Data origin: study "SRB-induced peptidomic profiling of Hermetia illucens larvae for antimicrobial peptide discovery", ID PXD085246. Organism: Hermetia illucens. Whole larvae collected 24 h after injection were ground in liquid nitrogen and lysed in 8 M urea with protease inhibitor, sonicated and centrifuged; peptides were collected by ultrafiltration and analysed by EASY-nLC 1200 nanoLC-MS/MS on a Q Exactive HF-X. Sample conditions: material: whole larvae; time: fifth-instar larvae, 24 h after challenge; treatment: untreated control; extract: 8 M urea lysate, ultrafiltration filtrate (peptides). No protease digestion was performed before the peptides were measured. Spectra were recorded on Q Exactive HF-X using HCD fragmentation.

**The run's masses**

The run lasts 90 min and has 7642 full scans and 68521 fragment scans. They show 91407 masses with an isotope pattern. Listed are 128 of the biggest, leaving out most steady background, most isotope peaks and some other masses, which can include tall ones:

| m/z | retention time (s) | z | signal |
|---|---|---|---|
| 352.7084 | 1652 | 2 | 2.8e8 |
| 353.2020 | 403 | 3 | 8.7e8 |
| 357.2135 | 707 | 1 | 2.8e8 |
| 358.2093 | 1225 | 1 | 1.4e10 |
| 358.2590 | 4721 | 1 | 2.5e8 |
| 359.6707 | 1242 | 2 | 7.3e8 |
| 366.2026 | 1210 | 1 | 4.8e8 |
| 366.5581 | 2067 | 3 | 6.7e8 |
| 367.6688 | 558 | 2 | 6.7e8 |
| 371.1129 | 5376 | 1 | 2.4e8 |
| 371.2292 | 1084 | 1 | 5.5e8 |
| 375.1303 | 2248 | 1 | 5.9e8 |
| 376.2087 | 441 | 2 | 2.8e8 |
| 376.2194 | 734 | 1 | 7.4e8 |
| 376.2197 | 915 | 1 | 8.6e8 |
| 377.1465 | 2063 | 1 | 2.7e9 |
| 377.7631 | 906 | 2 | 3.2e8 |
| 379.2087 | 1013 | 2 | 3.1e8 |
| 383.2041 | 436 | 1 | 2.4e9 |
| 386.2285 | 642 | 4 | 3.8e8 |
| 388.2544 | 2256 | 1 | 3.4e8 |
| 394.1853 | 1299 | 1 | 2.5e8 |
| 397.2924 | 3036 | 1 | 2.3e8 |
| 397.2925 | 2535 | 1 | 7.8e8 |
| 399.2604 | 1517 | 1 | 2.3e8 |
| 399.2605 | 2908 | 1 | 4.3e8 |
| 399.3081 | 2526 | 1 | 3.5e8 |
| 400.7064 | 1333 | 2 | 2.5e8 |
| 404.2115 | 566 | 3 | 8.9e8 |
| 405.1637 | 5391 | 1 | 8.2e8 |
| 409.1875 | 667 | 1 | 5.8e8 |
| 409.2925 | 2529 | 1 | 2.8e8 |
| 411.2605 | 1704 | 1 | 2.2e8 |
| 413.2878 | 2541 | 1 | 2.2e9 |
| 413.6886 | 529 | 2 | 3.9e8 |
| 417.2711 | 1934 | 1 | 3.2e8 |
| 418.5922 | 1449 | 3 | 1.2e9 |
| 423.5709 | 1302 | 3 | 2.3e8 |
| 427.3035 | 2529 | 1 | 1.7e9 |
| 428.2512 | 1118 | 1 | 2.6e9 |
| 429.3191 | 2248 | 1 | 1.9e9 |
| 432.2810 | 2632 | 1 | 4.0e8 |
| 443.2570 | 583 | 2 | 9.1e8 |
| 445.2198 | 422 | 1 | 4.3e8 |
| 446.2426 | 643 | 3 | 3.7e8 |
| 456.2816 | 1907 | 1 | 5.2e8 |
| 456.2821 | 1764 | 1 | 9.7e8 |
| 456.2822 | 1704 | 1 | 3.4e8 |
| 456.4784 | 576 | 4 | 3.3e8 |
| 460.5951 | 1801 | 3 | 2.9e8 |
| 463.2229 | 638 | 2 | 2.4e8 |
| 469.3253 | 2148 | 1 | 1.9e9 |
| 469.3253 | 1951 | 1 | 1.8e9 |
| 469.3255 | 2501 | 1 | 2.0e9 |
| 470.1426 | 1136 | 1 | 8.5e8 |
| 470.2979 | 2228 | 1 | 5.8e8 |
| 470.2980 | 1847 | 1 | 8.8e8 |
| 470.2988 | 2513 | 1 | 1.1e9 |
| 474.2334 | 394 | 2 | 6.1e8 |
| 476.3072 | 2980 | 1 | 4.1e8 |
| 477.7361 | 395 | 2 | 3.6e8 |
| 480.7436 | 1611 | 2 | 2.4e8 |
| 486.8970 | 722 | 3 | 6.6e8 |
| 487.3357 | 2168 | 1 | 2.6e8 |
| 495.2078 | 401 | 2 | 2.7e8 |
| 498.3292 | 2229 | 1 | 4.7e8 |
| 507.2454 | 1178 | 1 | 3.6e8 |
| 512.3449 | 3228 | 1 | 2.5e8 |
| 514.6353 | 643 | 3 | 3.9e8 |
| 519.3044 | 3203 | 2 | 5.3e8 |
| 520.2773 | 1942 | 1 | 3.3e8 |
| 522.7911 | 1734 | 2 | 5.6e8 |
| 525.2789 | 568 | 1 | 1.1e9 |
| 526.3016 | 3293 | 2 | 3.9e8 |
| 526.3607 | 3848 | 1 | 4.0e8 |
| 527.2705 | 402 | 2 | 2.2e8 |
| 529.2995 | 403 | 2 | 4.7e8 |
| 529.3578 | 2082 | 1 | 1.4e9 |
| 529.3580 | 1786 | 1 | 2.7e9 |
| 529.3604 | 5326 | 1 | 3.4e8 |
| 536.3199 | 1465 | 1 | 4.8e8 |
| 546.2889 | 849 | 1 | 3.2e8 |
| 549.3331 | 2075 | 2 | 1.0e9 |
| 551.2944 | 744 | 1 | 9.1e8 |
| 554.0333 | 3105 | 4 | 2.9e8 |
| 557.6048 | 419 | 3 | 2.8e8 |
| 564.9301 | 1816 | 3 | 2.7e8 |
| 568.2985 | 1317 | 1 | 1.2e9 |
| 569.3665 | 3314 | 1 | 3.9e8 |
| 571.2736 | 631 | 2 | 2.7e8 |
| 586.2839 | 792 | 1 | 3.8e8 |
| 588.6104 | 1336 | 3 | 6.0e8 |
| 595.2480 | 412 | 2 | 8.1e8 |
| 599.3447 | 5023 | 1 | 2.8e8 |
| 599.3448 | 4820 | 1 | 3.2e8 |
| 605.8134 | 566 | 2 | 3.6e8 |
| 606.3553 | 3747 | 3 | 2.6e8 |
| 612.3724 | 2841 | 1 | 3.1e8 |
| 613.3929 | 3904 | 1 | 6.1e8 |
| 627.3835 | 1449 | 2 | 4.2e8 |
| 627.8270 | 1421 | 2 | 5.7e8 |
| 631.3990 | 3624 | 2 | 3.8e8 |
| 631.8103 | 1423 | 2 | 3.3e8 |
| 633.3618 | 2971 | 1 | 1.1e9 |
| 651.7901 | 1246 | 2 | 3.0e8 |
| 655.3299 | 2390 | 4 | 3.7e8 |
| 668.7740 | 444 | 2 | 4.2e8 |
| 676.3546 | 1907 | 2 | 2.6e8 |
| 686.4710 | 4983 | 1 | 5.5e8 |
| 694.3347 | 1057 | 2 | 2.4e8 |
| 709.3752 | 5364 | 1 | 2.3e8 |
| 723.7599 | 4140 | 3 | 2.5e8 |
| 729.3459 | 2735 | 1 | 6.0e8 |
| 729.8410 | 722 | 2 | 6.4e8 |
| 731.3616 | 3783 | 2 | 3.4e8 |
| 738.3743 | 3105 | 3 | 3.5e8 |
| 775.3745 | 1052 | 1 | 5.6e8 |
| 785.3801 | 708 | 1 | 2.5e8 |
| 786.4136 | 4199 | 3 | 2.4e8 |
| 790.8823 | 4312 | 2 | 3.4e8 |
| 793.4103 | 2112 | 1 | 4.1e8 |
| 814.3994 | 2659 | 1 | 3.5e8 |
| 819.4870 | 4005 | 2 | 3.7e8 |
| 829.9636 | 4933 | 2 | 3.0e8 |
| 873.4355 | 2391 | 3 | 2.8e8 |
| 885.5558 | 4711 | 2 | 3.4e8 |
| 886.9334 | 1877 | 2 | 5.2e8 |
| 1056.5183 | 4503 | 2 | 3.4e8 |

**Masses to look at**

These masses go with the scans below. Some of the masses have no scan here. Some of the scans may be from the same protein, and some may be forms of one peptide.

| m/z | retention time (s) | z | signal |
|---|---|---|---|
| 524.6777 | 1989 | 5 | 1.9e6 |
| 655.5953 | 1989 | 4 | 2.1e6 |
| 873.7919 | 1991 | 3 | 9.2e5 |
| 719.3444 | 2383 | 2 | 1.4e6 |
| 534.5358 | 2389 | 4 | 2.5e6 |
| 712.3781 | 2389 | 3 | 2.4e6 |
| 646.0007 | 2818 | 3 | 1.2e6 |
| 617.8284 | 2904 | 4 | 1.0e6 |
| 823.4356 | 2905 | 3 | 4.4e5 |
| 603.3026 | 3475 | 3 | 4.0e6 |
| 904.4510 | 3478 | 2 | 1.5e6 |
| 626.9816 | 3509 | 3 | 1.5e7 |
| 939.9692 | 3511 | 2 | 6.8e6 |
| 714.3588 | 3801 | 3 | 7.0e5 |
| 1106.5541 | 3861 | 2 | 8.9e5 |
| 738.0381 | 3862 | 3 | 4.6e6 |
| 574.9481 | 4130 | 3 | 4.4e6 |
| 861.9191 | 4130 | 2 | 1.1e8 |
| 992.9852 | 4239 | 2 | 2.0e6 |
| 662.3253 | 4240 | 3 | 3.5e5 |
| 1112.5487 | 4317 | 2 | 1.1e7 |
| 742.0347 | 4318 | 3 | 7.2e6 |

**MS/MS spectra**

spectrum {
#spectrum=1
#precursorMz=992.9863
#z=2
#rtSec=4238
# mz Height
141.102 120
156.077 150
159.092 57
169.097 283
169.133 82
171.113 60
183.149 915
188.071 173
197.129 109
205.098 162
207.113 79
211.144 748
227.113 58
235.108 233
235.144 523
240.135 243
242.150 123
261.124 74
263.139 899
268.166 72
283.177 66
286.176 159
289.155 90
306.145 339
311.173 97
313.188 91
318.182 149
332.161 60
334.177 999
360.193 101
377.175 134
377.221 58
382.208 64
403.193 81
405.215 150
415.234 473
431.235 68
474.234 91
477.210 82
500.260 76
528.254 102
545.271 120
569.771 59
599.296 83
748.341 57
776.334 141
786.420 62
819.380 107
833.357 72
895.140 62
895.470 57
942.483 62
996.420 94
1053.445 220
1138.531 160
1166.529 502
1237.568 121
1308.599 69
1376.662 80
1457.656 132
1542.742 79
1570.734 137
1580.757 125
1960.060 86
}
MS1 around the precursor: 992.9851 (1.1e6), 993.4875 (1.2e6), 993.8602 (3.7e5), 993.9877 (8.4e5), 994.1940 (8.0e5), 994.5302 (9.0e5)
Assignment: VYAAPSYGYAHGYGIPIW (prob. 99%)
Source protein: Uncharacterized protein (HERILL_LOCUS4010, A0A7R8UHX2)
Fragment annotation:
- 205.098: y1 +W
- 318.182: y2 +I
- 415.234: y3 +P
- 942.483: y8
- 1580.757: y14
- 263.139: b2 +VY
- 334.177: b3 +A
- 405.215: b4 +A
- 1237.568: b12
- 1457.656: b14 +YG
- 1570.734: b15 +I
- 235.144: a2
- 377.221: a4
- 1542.742: a15
- 240.135: AAP internal
- 268.166: GIP internal
- 306.145: YAA internal
- 159.092: imm(W)

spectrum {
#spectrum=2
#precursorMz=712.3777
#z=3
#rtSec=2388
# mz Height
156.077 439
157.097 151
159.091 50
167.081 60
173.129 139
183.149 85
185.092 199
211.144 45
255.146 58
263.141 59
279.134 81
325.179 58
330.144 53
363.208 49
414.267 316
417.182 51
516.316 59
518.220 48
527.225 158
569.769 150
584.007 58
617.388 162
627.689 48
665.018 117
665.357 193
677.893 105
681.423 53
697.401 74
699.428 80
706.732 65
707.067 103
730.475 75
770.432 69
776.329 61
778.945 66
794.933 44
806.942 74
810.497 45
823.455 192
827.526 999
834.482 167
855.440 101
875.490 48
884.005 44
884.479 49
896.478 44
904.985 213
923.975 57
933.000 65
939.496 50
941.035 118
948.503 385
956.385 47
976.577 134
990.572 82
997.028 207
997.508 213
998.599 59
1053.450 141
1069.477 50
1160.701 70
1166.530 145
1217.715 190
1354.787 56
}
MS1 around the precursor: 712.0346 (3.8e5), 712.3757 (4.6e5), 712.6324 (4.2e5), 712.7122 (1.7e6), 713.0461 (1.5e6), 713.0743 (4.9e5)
Assignment: AAPSYGYAHGYGIPIWRKK (prob. 99%)
Source protein: Uncharacterized protein (HERILL_LOCUS4010, A0A7R8UHX2)
Fragment annotation:
- 617.388: y4
- 730.475: y5 +I
- 827.526: y6 +P
- 414.267: y6^2
- 1160.701: y9 +YGI
- 1217.715: y10 +G
- 1354.787: y11 +H
- 677.893: y11^2
- 823.455: y14^2 +GYA
- 904.985: y15^2 +Y
- 948.503: y16^2 +S
- 997.028: y17^2 +P
- 665.018: y17^3
- 810.497: y6-NH3
- 896.478: y15-NH3^2
- 939.496: y16-H2O^2
- 157.097: PS-CO internal
- 167.081: PS-H2O internal
- 183.149: IP-CO internal
- 185.092: PS internal
- 211.144: IP internal
- 681.423: PIWRK internal
- 159.091: imm(W)
- 665.357: y17^3 isotope

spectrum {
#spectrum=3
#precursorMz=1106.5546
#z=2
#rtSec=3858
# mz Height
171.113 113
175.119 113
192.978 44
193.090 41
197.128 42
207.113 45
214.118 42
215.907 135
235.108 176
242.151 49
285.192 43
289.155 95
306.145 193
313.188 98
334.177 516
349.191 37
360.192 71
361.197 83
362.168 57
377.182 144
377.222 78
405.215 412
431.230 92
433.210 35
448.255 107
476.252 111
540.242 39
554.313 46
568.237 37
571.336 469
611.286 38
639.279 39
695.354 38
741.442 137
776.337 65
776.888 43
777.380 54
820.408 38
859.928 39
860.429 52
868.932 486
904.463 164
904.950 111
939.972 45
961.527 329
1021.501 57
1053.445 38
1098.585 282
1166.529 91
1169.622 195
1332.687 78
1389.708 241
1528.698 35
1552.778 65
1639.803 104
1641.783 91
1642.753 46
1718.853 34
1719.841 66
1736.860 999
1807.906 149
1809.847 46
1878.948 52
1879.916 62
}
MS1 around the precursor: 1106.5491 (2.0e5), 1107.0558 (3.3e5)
Assignment: AVYAAPSYGYAHGYGIPIWR (prob. 99%)
Source protein: Uncharacterized protein (HERILL_LOCUS4010, A0A7R8UHX2)
Fragment annotation:
- 175.119: y1 +R
- 361.197: y2 +W
- 571.336: y4 +PI
- 741.442: y6 +GI
- 961.527: y8 +GY
- 1098.585: y9 +H
- 1169.622: y10 +A
- 1332.687: y11 +Y
- 1389.708: y12 +G
- 695.354: y12^2
- 1552.778: y13 +Y
- 776.888: y13^2
- 1639.803: y14 +S
- 820.408: y14^2
- 1736.860: y15 +P
- 868.932: y15^2
- 1807.906: y16 +A
- 1878.948: y17 +A
- 939.972: y17^2
- 1021.501: y18^2 +Y
- 171.113: b2 +AV
- 334.177: b3 +Y
- 405.215: b4 +A
- 476.252: b5 +A
- 1528.698: b15
- 1641.783: b16 +I
- 554.313: y4-NH3
- 1718.853: y15-H2O
- 1719.841: y15-NH3
- 859.928: y15-H2O^2
- 860.429: y15-NH3^2
- 377.222: a4
- 448.255: a5
- 207.113: YA-CO internal
- 235.108: YA internal
- 306.145: YAA internal
- 431.230: YGIP internal
- 568.237: PSYGY internal
- 639.279: PSYGYA internal

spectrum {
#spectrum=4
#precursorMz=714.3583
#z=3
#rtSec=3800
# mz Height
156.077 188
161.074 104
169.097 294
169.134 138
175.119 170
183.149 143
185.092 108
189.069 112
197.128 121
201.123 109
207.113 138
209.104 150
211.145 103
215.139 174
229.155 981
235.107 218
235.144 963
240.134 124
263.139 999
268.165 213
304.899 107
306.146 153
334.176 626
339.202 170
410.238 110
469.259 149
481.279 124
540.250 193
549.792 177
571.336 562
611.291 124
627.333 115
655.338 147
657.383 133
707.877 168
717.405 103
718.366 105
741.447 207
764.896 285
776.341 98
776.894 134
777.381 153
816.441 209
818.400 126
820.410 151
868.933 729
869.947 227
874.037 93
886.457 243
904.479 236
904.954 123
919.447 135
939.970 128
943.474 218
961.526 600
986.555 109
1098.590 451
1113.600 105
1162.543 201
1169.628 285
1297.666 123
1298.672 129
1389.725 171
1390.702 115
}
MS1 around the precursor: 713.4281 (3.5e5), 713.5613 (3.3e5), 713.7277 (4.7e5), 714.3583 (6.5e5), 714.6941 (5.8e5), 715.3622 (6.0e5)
Compared with scan 3, the neutral mass is about 71.04 Da lighter. The peaks in common include scan 3's y8, y9, y10, y12, y13^2, y14^2, y15^2 and y17^2. Moved by the same mass: that scan's b3 to 263.139 (b2 here), b4 to 334.176 (b3 here).
Assignment: VYAAPSYGYAHGYGIPIWR (prob. 99%)
Source protein: Uncharacterized protein (HERILL_LOCUS4010, A0A7R8UHX2)
Fragment annotation:
- 175.119: y1 +R
- 571.336: y4 +PIW
- 741.447: y6 +GI
- 961.526: y8 +GY
- 1098.590: y9 +H
- 549.792: y9^2
- 1169.628: y10 +A
- 1389.725: y12 +GY
- 776.894: y13^2 +Y
- 820.410: y14^2 +S
- 868.933: y15^2 +P
- 939.970: y17^2 +AA
- 263.139: b2 +VY
- 334.176: b3 +A
- 1162.543: b11-H2O
- 235.144: a2
- 169.097: AP internal
- 183.149: IP-CO internal
- 185.092: PS internal
- 207.113: YA-CO internal
- 209.104: AH internal
- 211.145: IP internal
- 235.107: YA internal
- 240.134: AAP internal
- 268.165: GIP internal
- 306.146: YAA internal

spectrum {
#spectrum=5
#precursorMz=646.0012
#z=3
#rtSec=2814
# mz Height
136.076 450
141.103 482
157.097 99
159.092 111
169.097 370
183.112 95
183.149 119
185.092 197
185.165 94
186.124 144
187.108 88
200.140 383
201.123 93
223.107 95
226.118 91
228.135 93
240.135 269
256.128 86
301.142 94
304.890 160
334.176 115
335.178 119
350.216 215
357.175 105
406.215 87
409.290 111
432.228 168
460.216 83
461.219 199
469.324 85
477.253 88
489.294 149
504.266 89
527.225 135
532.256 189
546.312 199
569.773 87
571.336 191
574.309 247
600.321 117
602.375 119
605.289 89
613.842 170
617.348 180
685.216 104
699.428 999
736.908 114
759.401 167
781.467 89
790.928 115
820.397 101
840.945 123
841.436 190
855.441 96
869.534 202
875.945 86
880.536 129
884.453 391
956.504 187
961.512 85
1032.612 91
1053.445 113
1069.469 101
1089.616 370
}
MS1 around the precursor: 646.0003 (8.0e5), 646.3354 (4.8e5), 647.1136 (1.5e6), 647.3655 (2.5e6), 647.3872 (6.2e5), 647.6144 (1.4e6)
Assignment: APSYGYAHGYGIPIWRK (prob. 99%)
Source protein: Uncharacterized protein (HERILL_LOCUS4010, A0A7R8UHX2)
Fragment annotation:
- 489.294: y3 +WRK
- 602.375: y4 +I
- 699.428: y5 +P
- 350.216: y5^2
- 869.534: y7 +GI
- 1089.616: y9 +GY
- 613.842: y10^2 +H
- 759.401: y13^2 +GYA
- 884.453: y15^2 +SY
- 169.097: b2 +AP
- 256.128: b3 +S
- 141.103: a2
- 228.135: a3
- 157.097: PS-CO internal
- 185.092: PS internal
- 334.176: YGI internal
- 136.076: imm(Y)
- 159.092: imm(W)

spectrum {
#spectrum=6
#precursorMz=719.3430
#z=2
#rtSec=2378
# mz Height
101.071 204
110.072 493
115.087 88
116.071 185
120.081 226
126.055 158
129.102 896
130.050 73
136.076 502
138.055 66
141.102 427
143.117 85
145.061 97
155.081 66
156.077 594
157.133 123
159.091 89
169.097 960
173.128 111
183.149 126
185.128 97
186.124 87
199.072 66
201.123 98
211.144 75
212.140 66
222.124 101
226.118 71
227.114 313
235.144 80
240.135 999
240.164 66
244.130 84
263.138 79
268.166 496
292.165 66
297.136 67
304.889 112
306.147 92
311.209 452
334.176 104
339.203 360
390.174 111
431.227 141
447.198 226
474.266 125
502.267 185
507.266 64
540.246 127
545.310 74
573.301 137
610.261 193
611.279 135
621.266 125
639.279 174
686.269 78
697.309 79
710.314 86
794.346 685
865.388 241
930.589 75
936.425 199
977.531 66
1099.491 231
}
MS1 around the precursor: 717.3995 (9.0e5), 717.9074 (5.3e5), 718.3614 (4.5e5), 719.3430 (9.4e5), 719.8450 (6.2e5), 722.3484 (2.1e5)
Assignment: APAVYAAPSYGYAH (prob. 99%)
Source protein: Uncharacterized protein (HERILL_LOCUS4010, A0A7R8UHX2)
Fragment annotation:
- 156.077: y1 +H
- 227.114: y2 +A
- 390.174: y3 +Y
- 447.198: y4 +G
- 610.261: y5 +Y
- 794.346: y7 +PS
- 865.388: y8 +A
- 936.425: y9 +A
- 1099.491: y10 +Y
- 169.097: b2 +AP
- 240.135: b3 +A
- 339.203: b4 +V
- 502.267: b5 +Y
- 573.301: b6 +A
- 222.124: b3-H2O
- 141.102: a2
- 212.140: a3
- 311.209: a4
- 545.310: a6
- 235.144: VY-CO internal
- 263.138: VY internal
- 268.166: PAV internal
- 306.147: YAA internal
- 334.176: AVY internal
- 431.227: PAVY internal
- 639.279: PSYGYA internal
- 110.072: imm(H)
- 136.076: imm(Y)

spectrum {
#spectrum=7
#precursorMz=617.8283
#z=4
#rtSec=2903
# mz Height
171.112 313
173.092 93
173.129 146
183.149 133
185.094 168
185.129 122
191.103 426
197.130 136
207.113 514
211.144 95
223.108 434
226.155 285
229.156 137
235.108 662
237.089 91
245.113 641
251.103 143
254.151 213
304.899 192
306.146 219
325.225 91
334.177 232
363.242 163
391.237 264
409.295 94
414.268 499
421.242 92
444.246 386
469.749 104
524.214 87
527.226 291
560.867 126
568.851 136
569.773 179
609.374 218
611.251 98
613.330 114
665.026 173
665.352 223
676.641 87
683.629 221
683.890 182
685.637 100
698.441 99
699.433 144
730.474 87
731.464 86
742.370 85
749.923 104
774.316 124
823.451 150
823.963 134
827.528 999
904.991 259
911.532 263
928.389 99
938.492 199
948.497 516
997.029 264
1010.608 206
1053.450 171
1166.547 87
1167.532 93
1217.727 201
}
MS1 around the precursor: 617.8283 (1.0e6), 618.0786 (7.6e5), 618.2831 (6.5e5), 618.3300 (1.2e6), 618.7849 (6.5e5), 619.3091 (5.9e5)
Compared with scan 3, the neutral mass is about 256.19 Da heavier. The peaks in common include that scan's b2 and b3. Moved by the same mass, divided by the ion's charge: scan 3's y4 to 827.528 (y6 here), y8 to 1217.727 (y10 here), y12^2 to 823.451 (y14^2 here), y13^2 to 904.991 (y15^2 here), y14^2 to 948.497 (y16^2 here).
Assignment: AVYAAPSYGYAHGYGIPIWRKK (prob. 90%)
Source protein: Uncharacterized protein (HERILL_LOCUS4010, A0A7R8UHX2)
Fragment annotation:
- 730.474: y5
- 827.528: y6 +P
- 414.268: y6^2
- 1217.727: y10
- 823.451: y14^2
- 904.991: y15^2 +Y
- 948.497: y16^2 +S
- 997.029: y17^2 +P
- 665.026: y17^3
- 171.112: b2 +AV
- 334.177: b3 +Y
- 613.330: p-H2O^4
- 306.146: YAA internal

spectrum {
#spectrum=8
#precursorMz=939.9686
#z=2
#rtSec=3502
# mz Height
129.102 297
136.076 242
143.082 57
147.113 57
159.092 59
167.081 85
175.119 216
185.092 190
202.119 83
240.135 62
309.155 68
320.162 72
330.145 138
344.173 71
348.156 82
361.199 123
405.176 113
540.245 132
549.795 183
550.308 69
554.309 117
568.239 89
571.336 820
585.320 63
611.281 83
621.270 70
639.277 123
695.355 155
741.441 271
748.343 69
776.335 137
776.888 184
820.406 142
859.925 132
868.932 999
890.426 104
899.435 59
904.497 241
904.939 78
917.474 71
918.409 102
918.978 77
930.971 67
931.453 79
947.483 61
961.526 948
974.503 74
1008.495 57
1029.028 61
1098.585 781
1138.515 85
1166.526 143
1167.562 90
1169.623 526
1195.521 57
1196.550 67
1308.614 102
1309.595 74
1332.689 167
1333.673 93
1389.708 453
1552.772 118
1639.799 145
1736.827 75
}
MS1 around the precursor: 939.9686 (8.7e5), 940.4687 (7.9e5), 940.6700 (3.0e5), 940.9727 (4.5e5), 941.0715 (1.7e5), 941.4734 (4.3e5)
Compared with scan 2, the neutral mass is about 256.19 Da lighter. Moved by the same mass: that scan's y4 to 361.199 (y2 here), y6 to 571.336 (y4 here), y9 to 904.497 (y7 here), y10 to 961.526 (y8 here), y11 to 1098.585 (y9 here).
Assignment: AAPSYGYAHGYGIPIWR (prob. 99%)
Source protein: Uncharacterized protein (HERILL_LOCUS4010, A0A7R8UHX2)
Fragment annotation:
- 175.119: y1 +R
- 361.199: y2 +W
- 571.336: y4 +PI
- 741.441: y6 +GI
- 904.497: y7 +Y
- 961.526: y8 +G
- 1098.585: y9 +H
- 549.795: y9^2
- 1169.623: y10 +A
- 585.320: y10^2
- 1332.689: y11 +Y
- 1389.708: y12 +G
- 695.355: y12^2
- 1552.772: y13 +Y
- 776.888: y13^2
- 1639.799: y14 +S
- 820.406: y14^2
- 868.932: y15^2 +P
- 143.082: b2 +AA
- 240.135: b3 +P
- 918.409: b9
- 1195.521: b12 +GYG
- 1308.614: b13 +I
- 344.173: y2-NH3
- 554.309: y4-NH3
- 859.925: y15-H2O^2
- 309.155: b4-H2O
- 930.971: p-H2O^2
- 931.453: p-NH3^2
- 167.081: PS-H2O internal
- 185.092: PS internal
- 330.145: PSY-H2O internal
- 348.156: PSY internal
- 405.176: PSYG internal
- 568.239: PSYGY internal
- 639.277: PSYGYA internal
- 136.076: imm(Y)
- 159.092: imm(W)

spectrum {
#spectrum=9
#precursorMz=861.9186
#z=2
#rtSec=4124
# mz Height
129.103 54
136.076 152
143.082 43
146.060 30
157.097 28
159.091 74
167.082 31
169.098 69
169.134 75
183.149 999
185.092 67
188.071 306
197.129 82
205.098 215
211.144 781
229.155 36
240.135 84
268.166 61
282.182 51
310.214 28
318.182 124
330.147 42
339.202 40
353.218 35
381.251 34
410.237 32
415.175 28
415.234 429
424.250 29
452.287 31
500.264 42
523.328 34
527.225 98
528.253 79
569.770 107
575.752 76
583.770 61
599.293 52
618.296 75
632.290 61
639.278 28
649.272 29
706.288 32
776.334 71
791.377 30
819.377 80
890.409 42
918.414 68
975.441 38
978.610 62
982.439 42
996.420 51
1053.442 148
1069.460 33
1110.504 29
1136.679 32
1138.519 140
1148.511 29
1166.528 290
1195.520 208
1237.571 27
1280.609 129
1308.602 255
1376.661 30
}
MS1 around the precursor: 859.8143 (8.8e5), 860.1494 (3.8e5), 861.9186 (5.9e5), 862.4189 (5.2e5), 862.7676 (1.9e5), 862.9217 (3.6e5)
Against scan 8, the neutral mass is about 156.10 Da lighter. Shared peaks include that scan's b2, b3, b9, b12 and b13. Shifted by that mass: scan 8's y2 to 205.098 (y1 here), y4 to 415.234 (y3 here).
Assignment: AAPSYGYAHGYGIPIW (prob. 99%)
Source protein: Uncharacterized protein (HERILL_LOCUS4010, A0A7R8UHX2)
Fragment annotation:
- 205.098: y1 +W
- 318.182: y2 +I
- 415.234: y3 +P
- 143.082: b2 +AA
- 240.135: b3 +P
- 918.414: b9
- 975.441: b10 +G
- 1195.520: b12 +YG
- 1308.602: b13 +I
- 1280.609: a13
- 268.166: GIP internal
- 381.251: GIPI internal
- 415.175: HGYG internal
- 639.278: PSYGYA internal
- 136.076: imm(Y)
- 159.091: imm(W)

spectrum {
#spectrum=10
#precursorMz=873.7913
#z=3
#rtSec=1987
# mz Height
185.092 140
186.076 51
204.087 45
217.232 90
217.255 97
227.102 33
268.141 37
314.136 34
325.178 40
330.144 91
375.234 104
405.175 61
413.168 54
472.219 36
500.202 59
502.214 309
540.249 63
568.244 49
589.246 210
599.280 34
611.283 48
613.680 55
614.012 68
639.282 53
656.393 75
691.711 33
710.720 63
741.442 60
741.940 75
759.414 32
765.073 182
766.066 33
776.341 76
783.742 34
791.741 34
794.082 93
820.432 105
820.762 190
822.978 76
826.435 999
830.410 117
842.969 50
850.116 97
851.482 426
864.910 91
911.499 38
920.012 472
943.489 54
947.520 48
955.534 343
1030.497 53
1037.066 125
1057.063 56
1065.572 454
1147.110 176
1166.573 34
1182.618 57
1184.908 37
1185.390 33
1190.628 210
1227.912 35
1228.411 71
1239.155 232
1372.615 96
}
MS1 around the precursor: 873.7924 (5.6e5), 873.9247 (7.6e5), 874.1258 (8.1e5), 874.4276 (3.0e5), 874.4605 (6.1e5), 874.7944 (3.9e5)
Relative to scan 2, this peptide measures about 484.24 Da heavier. Moved by the same mass, divided by the ion's charge: scan 2's y6^2 to 656.393 (y10^2 here), y11^2 to 920.012 (y15^2 here), y14^2 to 1065.572 (y18^2 here), y15^2 to 1147.110 (y19^2 here), y16^2 to 1190.628 (y20^2 here).
Assignment: AAPSYGYAHGYGIPIWRKKRAEQ (prob. 99%)
Source protein: Uncharacterized protein (HERILL_LOCUS4010, A0A7R8UHX2)
Fragment annotation:
- 656.393: y10^2
- 741.442: y12^2 +GI
- 822.978: y13^2 +Y
- 851.482: y14^2 +G
- 920.012: y15^2 +H
- 955.534: y16^2 +A
- 1037.066: y17^2 +Y
- 1065.572: y18^2 +G
- 1147.110: y19^2 +Y
- 1190.628: y20^2 +S
- 794.082: y20^3
- 1239.155: y21^2 +P
- 826.435: y21^3
- 850.116: y22^3 +A
- 842.969: y14-NH3^2
- 911.499: y15-NH3^2
- 1057.063: y18-NH3^2
- 472.219: b5-H2O
- 185.092: PS internal
- 568.244: PSYGY internal
- 639.282: PSYGYA internal
- 741.940: y12^2 isotope

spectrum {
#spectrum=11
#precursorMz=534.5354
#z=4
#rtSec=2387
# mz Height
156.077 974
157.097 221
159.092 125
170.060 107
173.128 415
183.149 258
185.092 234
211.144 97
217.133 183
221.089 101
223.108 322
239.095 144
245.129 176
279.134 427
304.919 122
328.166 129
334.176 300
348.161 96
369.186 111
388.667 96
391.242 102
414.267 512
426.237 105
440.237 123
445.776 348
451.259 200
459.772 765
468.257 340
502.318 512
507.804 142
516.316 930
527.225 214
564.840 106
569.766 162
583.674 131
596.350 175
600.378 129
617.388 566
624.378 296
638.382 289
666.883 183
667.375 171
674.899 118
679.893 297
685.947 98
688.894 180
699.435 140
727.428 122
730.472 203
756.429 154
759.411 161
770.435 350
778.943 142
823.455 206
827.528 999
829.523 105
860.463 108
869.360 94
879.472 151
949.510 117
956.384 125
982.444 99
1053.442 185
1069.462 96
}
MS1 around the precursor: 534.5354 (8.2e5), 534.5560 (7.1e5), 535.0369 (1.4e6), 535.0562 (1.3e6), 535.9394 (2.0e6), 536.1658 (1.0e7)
Same neutral mass as scan 2, at another charge and at about the same time. Shared peaks include that scan's y4, y5, y6, y6^2 and y14^2.
Assignment: AAPSYGYAHGYGIPIWRKK (prob. 60%)
Source protein: Uncharacterized protein (HERILL_LOCUS4010, A0A7R8UHX2), if the peptide is right
Fragment annotation:
- 617.388: y4
- 730.472: y5 +I
- 827.528: y6 +P
- 414.267: y6^2
- 823.455: y14^2
- 159.092: imm(W)
Another precursor seems to contribute: RQLRLNHLPFTYKVNVH/4 at m/z 534.56, with y1 156.077, y3 369.186, y4 468.257, y5 596.350, y6 759.411, y7 860.463

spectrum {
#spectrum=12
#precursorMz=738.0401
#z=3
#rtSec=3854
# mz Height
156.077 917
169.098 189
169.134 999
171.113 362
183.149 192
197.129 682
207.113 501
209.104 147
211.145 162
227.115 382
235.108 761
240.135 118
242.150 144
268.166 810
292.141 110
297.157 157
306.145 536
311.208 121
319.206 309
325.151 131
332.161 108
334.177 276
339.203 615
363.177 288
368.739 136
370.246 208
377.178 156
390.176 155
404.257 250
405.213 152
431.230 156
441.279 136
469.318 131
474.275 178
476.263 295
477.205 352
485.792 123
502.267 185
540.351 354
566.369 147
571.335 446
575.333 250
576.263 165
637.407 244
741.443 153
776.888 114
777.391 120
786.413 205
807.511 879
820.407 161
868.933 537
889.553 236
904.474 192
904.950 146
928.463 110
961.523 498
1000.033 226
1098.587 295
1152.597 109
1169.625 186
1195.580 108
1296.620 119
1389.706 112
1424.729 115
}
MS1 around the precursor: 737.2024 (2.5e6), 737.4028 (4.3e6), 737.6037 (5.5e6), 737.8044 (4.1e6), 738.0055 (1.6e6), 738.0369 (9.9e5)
Same neutral mass as scan 3, in a different charge state and at about the same time. Recurring here: that scan's y6, y8, y9, y10, y12, y13^2, y14^2 and y15^2.
Assignment: AVYAAPSYGYAHGYGIPIWR (prob. 99%)
Source protein: Uncharacterized protein (HERILL_LOCUS4010, A0A7R8UHX2)
Fragment annotation:
- 571.335: y4
- 741.443: y6 +GI
- 961.523: y8 +GY
- 1098.587: y9 +H
- 1169.625: y10 +A
- 1389.706: y12 +GY
- 776.888: y13^2 +Y
- 820.407: y14^2 +S
- 868.933: y15^2 +P
- 171.113: b2 +AV
- 334.177: b3 +Y
- 405.213: b4 +A
- 1152.597: y10-NH3
- 240.135: AAP internal
- 268.166: GIP internal
- 306.145: YAA internal
- 431.230: YGIP internal
- 777.391: y13^2 isotope

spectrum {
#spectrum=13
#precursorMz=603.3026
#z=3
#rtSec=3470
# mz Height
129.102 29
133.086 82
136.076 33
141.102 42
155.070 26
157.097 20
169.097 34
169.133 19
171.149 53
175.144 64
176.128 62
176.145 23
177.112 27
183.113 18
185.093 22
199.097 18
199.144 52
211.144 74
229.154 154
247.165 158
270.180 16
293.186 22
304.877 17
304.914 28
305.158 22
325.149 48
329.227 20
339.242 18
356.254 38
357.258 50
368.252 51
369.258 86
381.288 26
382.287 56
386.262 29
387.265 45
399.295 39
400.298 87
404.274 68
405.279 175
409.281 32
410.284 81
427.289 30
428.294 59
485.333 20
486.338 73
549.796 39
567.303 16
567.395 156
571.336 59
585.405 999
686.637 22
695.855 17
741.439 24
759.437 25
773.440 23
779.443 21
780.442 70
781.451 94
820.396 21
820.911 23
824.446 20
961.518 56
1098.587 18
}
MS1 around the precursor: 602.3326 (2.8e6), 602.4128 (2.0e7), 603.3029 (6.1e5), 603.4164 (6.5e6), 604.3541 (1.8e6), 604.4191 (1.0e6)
Relative to scan 8, the neutral mass is about 71.04 Da lighter. Shared peaks include scan 8's y4, y6, y8, y9, y9^2 and y14^2. Shifted by that mass: that scan's b3 to 169.097 (b2 here).
Assignment: APSYGYAHGYGIPIWR (prob. 90%)
Source protein: Uncharacterized protein (HERILL_LOCUS4010, A0A7R8UHX2)
Fragment annotation:
- 571.336: y4
- 741.439: y6 +GI
- 961.518: y8 +GY
- 1098.587: y9 +H
- 549.796: y9^2
- 820.396: y14^2
- 169.097: b2 +AP
- 141.102: a2
- 136.076: imm(Y)

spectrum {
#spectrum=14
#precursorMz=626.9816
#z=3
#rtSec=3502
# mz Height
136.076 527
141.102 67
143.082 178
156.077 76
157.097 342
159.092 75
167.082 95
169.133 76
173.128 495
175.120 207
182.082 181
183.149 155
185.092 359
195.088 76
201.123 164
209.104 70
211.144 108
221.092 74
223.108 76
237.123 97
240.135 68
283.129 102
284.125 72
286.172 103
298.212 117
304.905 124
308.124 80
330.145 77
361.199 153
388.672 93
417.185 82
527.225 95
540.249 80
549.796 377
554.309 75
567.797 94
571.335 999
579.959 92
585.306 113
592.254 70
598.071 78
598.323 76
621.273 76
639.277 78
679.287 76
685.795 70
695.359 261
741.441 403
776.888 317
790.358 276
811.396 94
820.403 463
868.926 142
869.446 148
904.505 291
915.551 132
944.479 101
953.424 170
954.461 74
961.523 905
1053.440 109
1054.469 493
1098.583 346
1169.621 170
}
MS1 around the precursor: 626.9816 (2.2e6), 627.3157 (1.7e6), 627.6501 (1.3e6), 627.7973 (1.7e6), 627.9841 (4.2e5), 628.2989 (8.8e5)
Same neutral mass as scan 8, in a different charge state and at about the same time. The peaks in common include that scan's y8, y9, y9^2, y10, y12^2, y13^2, y14^2 and y15^2.
Assignment: AAPSYGYAHGYGIPIWR (prob. 99%)
Source protein: Uncharacterized protein (HERILL_LOCUS4010, A0A7R8UHX2)
Fragment annotation:
- 175.120: y1 +R
- 361.199: y2 +W
- 571.335: y4 +PI
- 286.172: y4^2
- 741.441: y6 +GI
- 904.505: y7 +Y
- 961.523: y8 +G
- 1098.583: y9 +H
- 549.796: y9^2
- 1169.621: y10 +A
- 695.359: y12^2 +GY
- 776.888: y13^2 +Y
- 820.403: y14^2 +S
- 868.926: y15^2 +P
- 143.082: b2 +AA
- 240.135: b3 +P
- 554.309: y4-NH3
- 811.396: y14-H2O^2
- 157.097: PS-CO internal
- 167.082: PS-H2O internal
- 183.149: IP-CO internal
- 185.092: PS internal
- 195.088: HG internal
- 209.104: AH internal
- 211.144: IP internal
- 221.092: YG internal
- 308.124: SYG internal
- 639.277: PSYGYA internal
- 136.076: imm(Y)
- 159.092: imm(W)

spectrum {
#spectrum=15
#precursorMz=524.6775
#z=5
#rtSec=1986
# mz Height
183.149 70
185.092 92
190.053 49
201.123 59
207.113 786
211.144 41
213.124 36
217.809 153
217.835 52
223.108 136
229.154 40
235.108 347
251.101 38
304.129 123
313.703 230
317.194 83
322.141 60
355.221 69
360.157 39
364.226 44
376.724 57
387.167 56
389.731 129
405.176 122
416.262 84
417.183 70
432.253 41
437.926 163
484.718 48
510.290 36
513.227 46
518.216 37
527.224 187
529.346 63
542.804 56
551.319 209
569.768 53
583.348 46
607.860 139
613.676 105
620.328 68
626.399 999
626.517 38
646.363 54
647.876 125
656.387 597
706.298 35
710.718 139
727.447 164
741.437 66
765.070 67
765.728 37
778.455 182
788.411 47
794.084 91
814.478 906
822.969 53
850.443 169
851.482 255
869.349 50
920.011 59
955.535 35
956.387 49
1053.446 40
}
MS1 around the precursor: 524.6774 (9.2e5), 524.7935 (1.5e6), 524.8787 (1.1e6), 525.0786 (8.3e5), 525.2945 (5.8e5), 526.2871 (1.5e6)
The same neutral mass as scan 10, at another charge and at about the same time. Recurring here: that scan's y10^2, y12^2, y13^2, y14^2, y15^2, y16^2 and y20^3.
Assignment: AAPSYGYAHGYGIPIWRKKRAEQ (prob. 99%)
Source protein: Uncharacterized protein (HERILL_LOCUS4010, A0A7R8UHX2)
Fragment annotation:
- 551.319: y8^2
- 607.860: y9^2 +I
- 656.387: y10^2 +P
- 437.926: y10^3
- 741.437: y12^2 +GI
- 822.969: y13^2 +Y
- 851.482: y14^2 +G
- 920.011: y15^2 +H
- 613.676: y15^3
- 955.535: y16^2 +A
- 710.718: y18^3 +GY
- 765.070: y19^3 +Y
- 794.084: y20^3 +S
- 542.804: y8-NH3^2
- 647.876: y10-NH3^2
- 405.176: PSYG internal

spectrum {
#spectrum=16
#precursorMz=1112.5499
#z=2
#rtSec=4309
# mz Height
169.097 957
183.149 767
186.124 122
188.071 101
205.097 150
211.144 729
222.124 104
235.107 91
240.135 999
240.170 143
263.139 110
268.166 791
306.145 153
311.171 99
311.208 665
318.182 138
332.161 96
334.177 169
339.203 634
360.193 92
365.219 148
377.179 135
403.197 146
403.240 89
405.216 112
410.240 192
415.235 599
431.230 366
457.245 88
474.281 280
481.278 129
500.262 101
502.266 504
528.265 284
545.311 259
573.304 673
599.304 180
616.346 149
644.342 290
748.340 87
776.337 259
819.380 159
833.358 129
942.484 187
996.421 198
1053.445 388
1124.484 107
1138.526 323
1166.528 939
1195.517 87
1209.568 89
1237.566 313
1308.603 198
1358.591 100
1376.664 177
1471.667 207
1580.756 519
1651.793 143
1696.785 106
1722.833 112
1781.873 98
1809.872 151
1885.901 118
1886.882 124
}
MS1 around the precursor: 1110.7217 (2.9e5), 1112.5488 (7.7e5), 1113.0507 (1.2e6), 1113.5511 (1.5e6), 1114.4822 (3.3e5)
Compared with scan 1, this peptide measures about 239.13 Da heavier. The peaks in common include that scan's y1, y2, y3, y8 and y14. Moved by the same mass: scan 1's b2 to 502.266 (b5 here), b3 to 573.304 (b6 here), b4 to 644.342 (b7 here), b14 to 1696.785 (b17 here), b15 to 1809.872 (b18 here).
Assignment: APAVYAAPSYGYAHGYGIPIW (prob. 99%)
Source protein: Uncharacterized protein (HERILL_LOCUS4010, A0A7R8UHX2)
Fragment annotation:
- 205.097: y1 +W
- 318.182: y2 +I
- 415.235: y3 +P
- 942.484: y8
- 1580.756: y14
- 1651.793: y15 +A
- 1722.833: y16 +A
- 1885.901: y17 +Y
- 169.097: b2 +AP
- 240.135: b3 +A
- 339.203: b4 +V
- 502.266: b5 +Y
- 573.304: b6 +A
- 644.342: b7 +A
- 1696.785: b17
- 1809.872: b18 +I
- 222.124: b3-H2O
- 311.208: a4
- 545.311: a6
- 616.346: a7
- 1781.873: a18
- 268.166: PAV internal
- 306.145: YAA internal
- 334.177: AVY internal
- 403.197: YAAP internal
- 405.216: AVYA internal
- 431.230: PAVY internal

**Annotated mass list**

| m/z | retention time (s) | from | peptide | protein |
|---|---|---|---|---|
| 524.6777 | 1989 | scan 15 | AAPSYGYAHGYGIPIWRKKRAEQ | Uncharacterized protein (A0A7R8UHX2) |
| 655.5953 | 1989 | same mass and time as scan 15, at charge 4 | AAPSYGYAHGYGIPIWRKKRAEQ | Uncharacterized protein (A0A7R8UHX2) |
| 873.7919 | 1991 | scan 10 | AAPSYGYAHGYGIPIWRKKRAEQ | Uncharacterized protein (A0A7R8UHX2) |
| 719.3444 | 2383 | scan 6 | APAVYAAPSYGYAH | Uncharacterized protein (A0A7R8UHX2) |
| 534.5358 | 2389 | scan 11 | AAPSYGYAHGYGIPIWRKK (uncertain) | Uncharacterized protein (A0A7R8UHX2), if the peptide is right |
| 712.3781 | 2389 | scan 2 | AAPSYGYAHGYGIPIWRKK | Uncharacterized protein (A0A7R8UHX2) |
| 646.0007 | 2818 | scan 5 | APSYGYAHGYGIPIWRK | Uncharacterized protein (A0A7R8UHX2) |
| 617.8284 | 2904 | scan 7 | AVYAAPSYGYAHGYGIPIWRKK | Uncharacterized protein (A0A7R8UHX2) |
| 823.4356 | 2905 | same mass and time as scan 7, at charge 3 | AVYAAPSYGYAHGYGIPIWRKK | Uncharacterized protein (A0A7R8UHX2) |
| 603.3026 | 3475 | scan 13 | APSYGYAHGYGIPIWR | Uncharacterized protein (A0A7R8UHX2) |
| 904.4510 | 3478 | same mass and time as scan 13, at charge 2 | APSYGYAHGYGIPIWR | Uncharacterized protein (A0A7R8UHX2) |
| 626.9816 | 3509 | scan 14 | AAPSYGYAHGYGIPIWR | Uncharacterized protein (A0A7R8UHX2) |
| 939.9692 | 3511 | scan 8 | AAPSYGYAHGYGIPIWR | Uncharacterized protein (A0A7R8UHX2) |
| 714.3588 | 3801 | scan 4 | VYAAPSYGYAHGYGIPIWR | Uncharacterized protein (A0A7R8UHX2) |
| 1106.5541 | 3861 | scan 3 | AVYAAPSYGYAHGYGIPIWR | Uncharacterized protein (A0A7R8UHX2) |
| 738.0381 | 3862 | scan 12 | AVYAAPSYGYAHGYGIPIWR | Uncharacterized protein (A0A7R8UHX2) |
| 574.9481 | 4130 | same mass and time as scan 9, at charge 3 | AAPSYGYAHGYGIPIW | Uncharacterized protein (A0A7R8UHX2) |
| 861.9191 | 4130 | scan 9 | AAPSYGYAHGYGIPIW | Uncharacterized protein (A0A7R8UHX2) |
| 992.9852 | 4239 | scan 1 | VYAAPSYGYAHGYGIPIW | Uncharacterized protein (A0A7R8UHX2) |
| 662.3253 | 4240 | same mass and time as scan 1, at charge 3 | VYAAPSYGYAHGYGIPIW | Uncharacterized protein (A0A7R8UHX2) |
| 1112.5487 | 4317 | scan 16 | APAVYAAPSYGYAHGYGIPIW | Uncharacterized protein (A0A7R8UHX2) |
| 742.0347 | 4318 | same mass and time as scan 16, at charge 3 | APAVYAAPSYGYAHGYGIPIW | Uncharacterized protein (A0A7R8UHX2) |

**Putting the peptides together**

- Scans 1, 2, 3, 4, 5, 6, 7, 8, 9, 10, 12, 13, 14, 15 and 16: 12 peptides of Uncharacterized protein (HERILL_LOCUS4010, A0A7R8UHX2). These scans cover residues 58-85 of its 85 residues. Scan 11 may belong here too.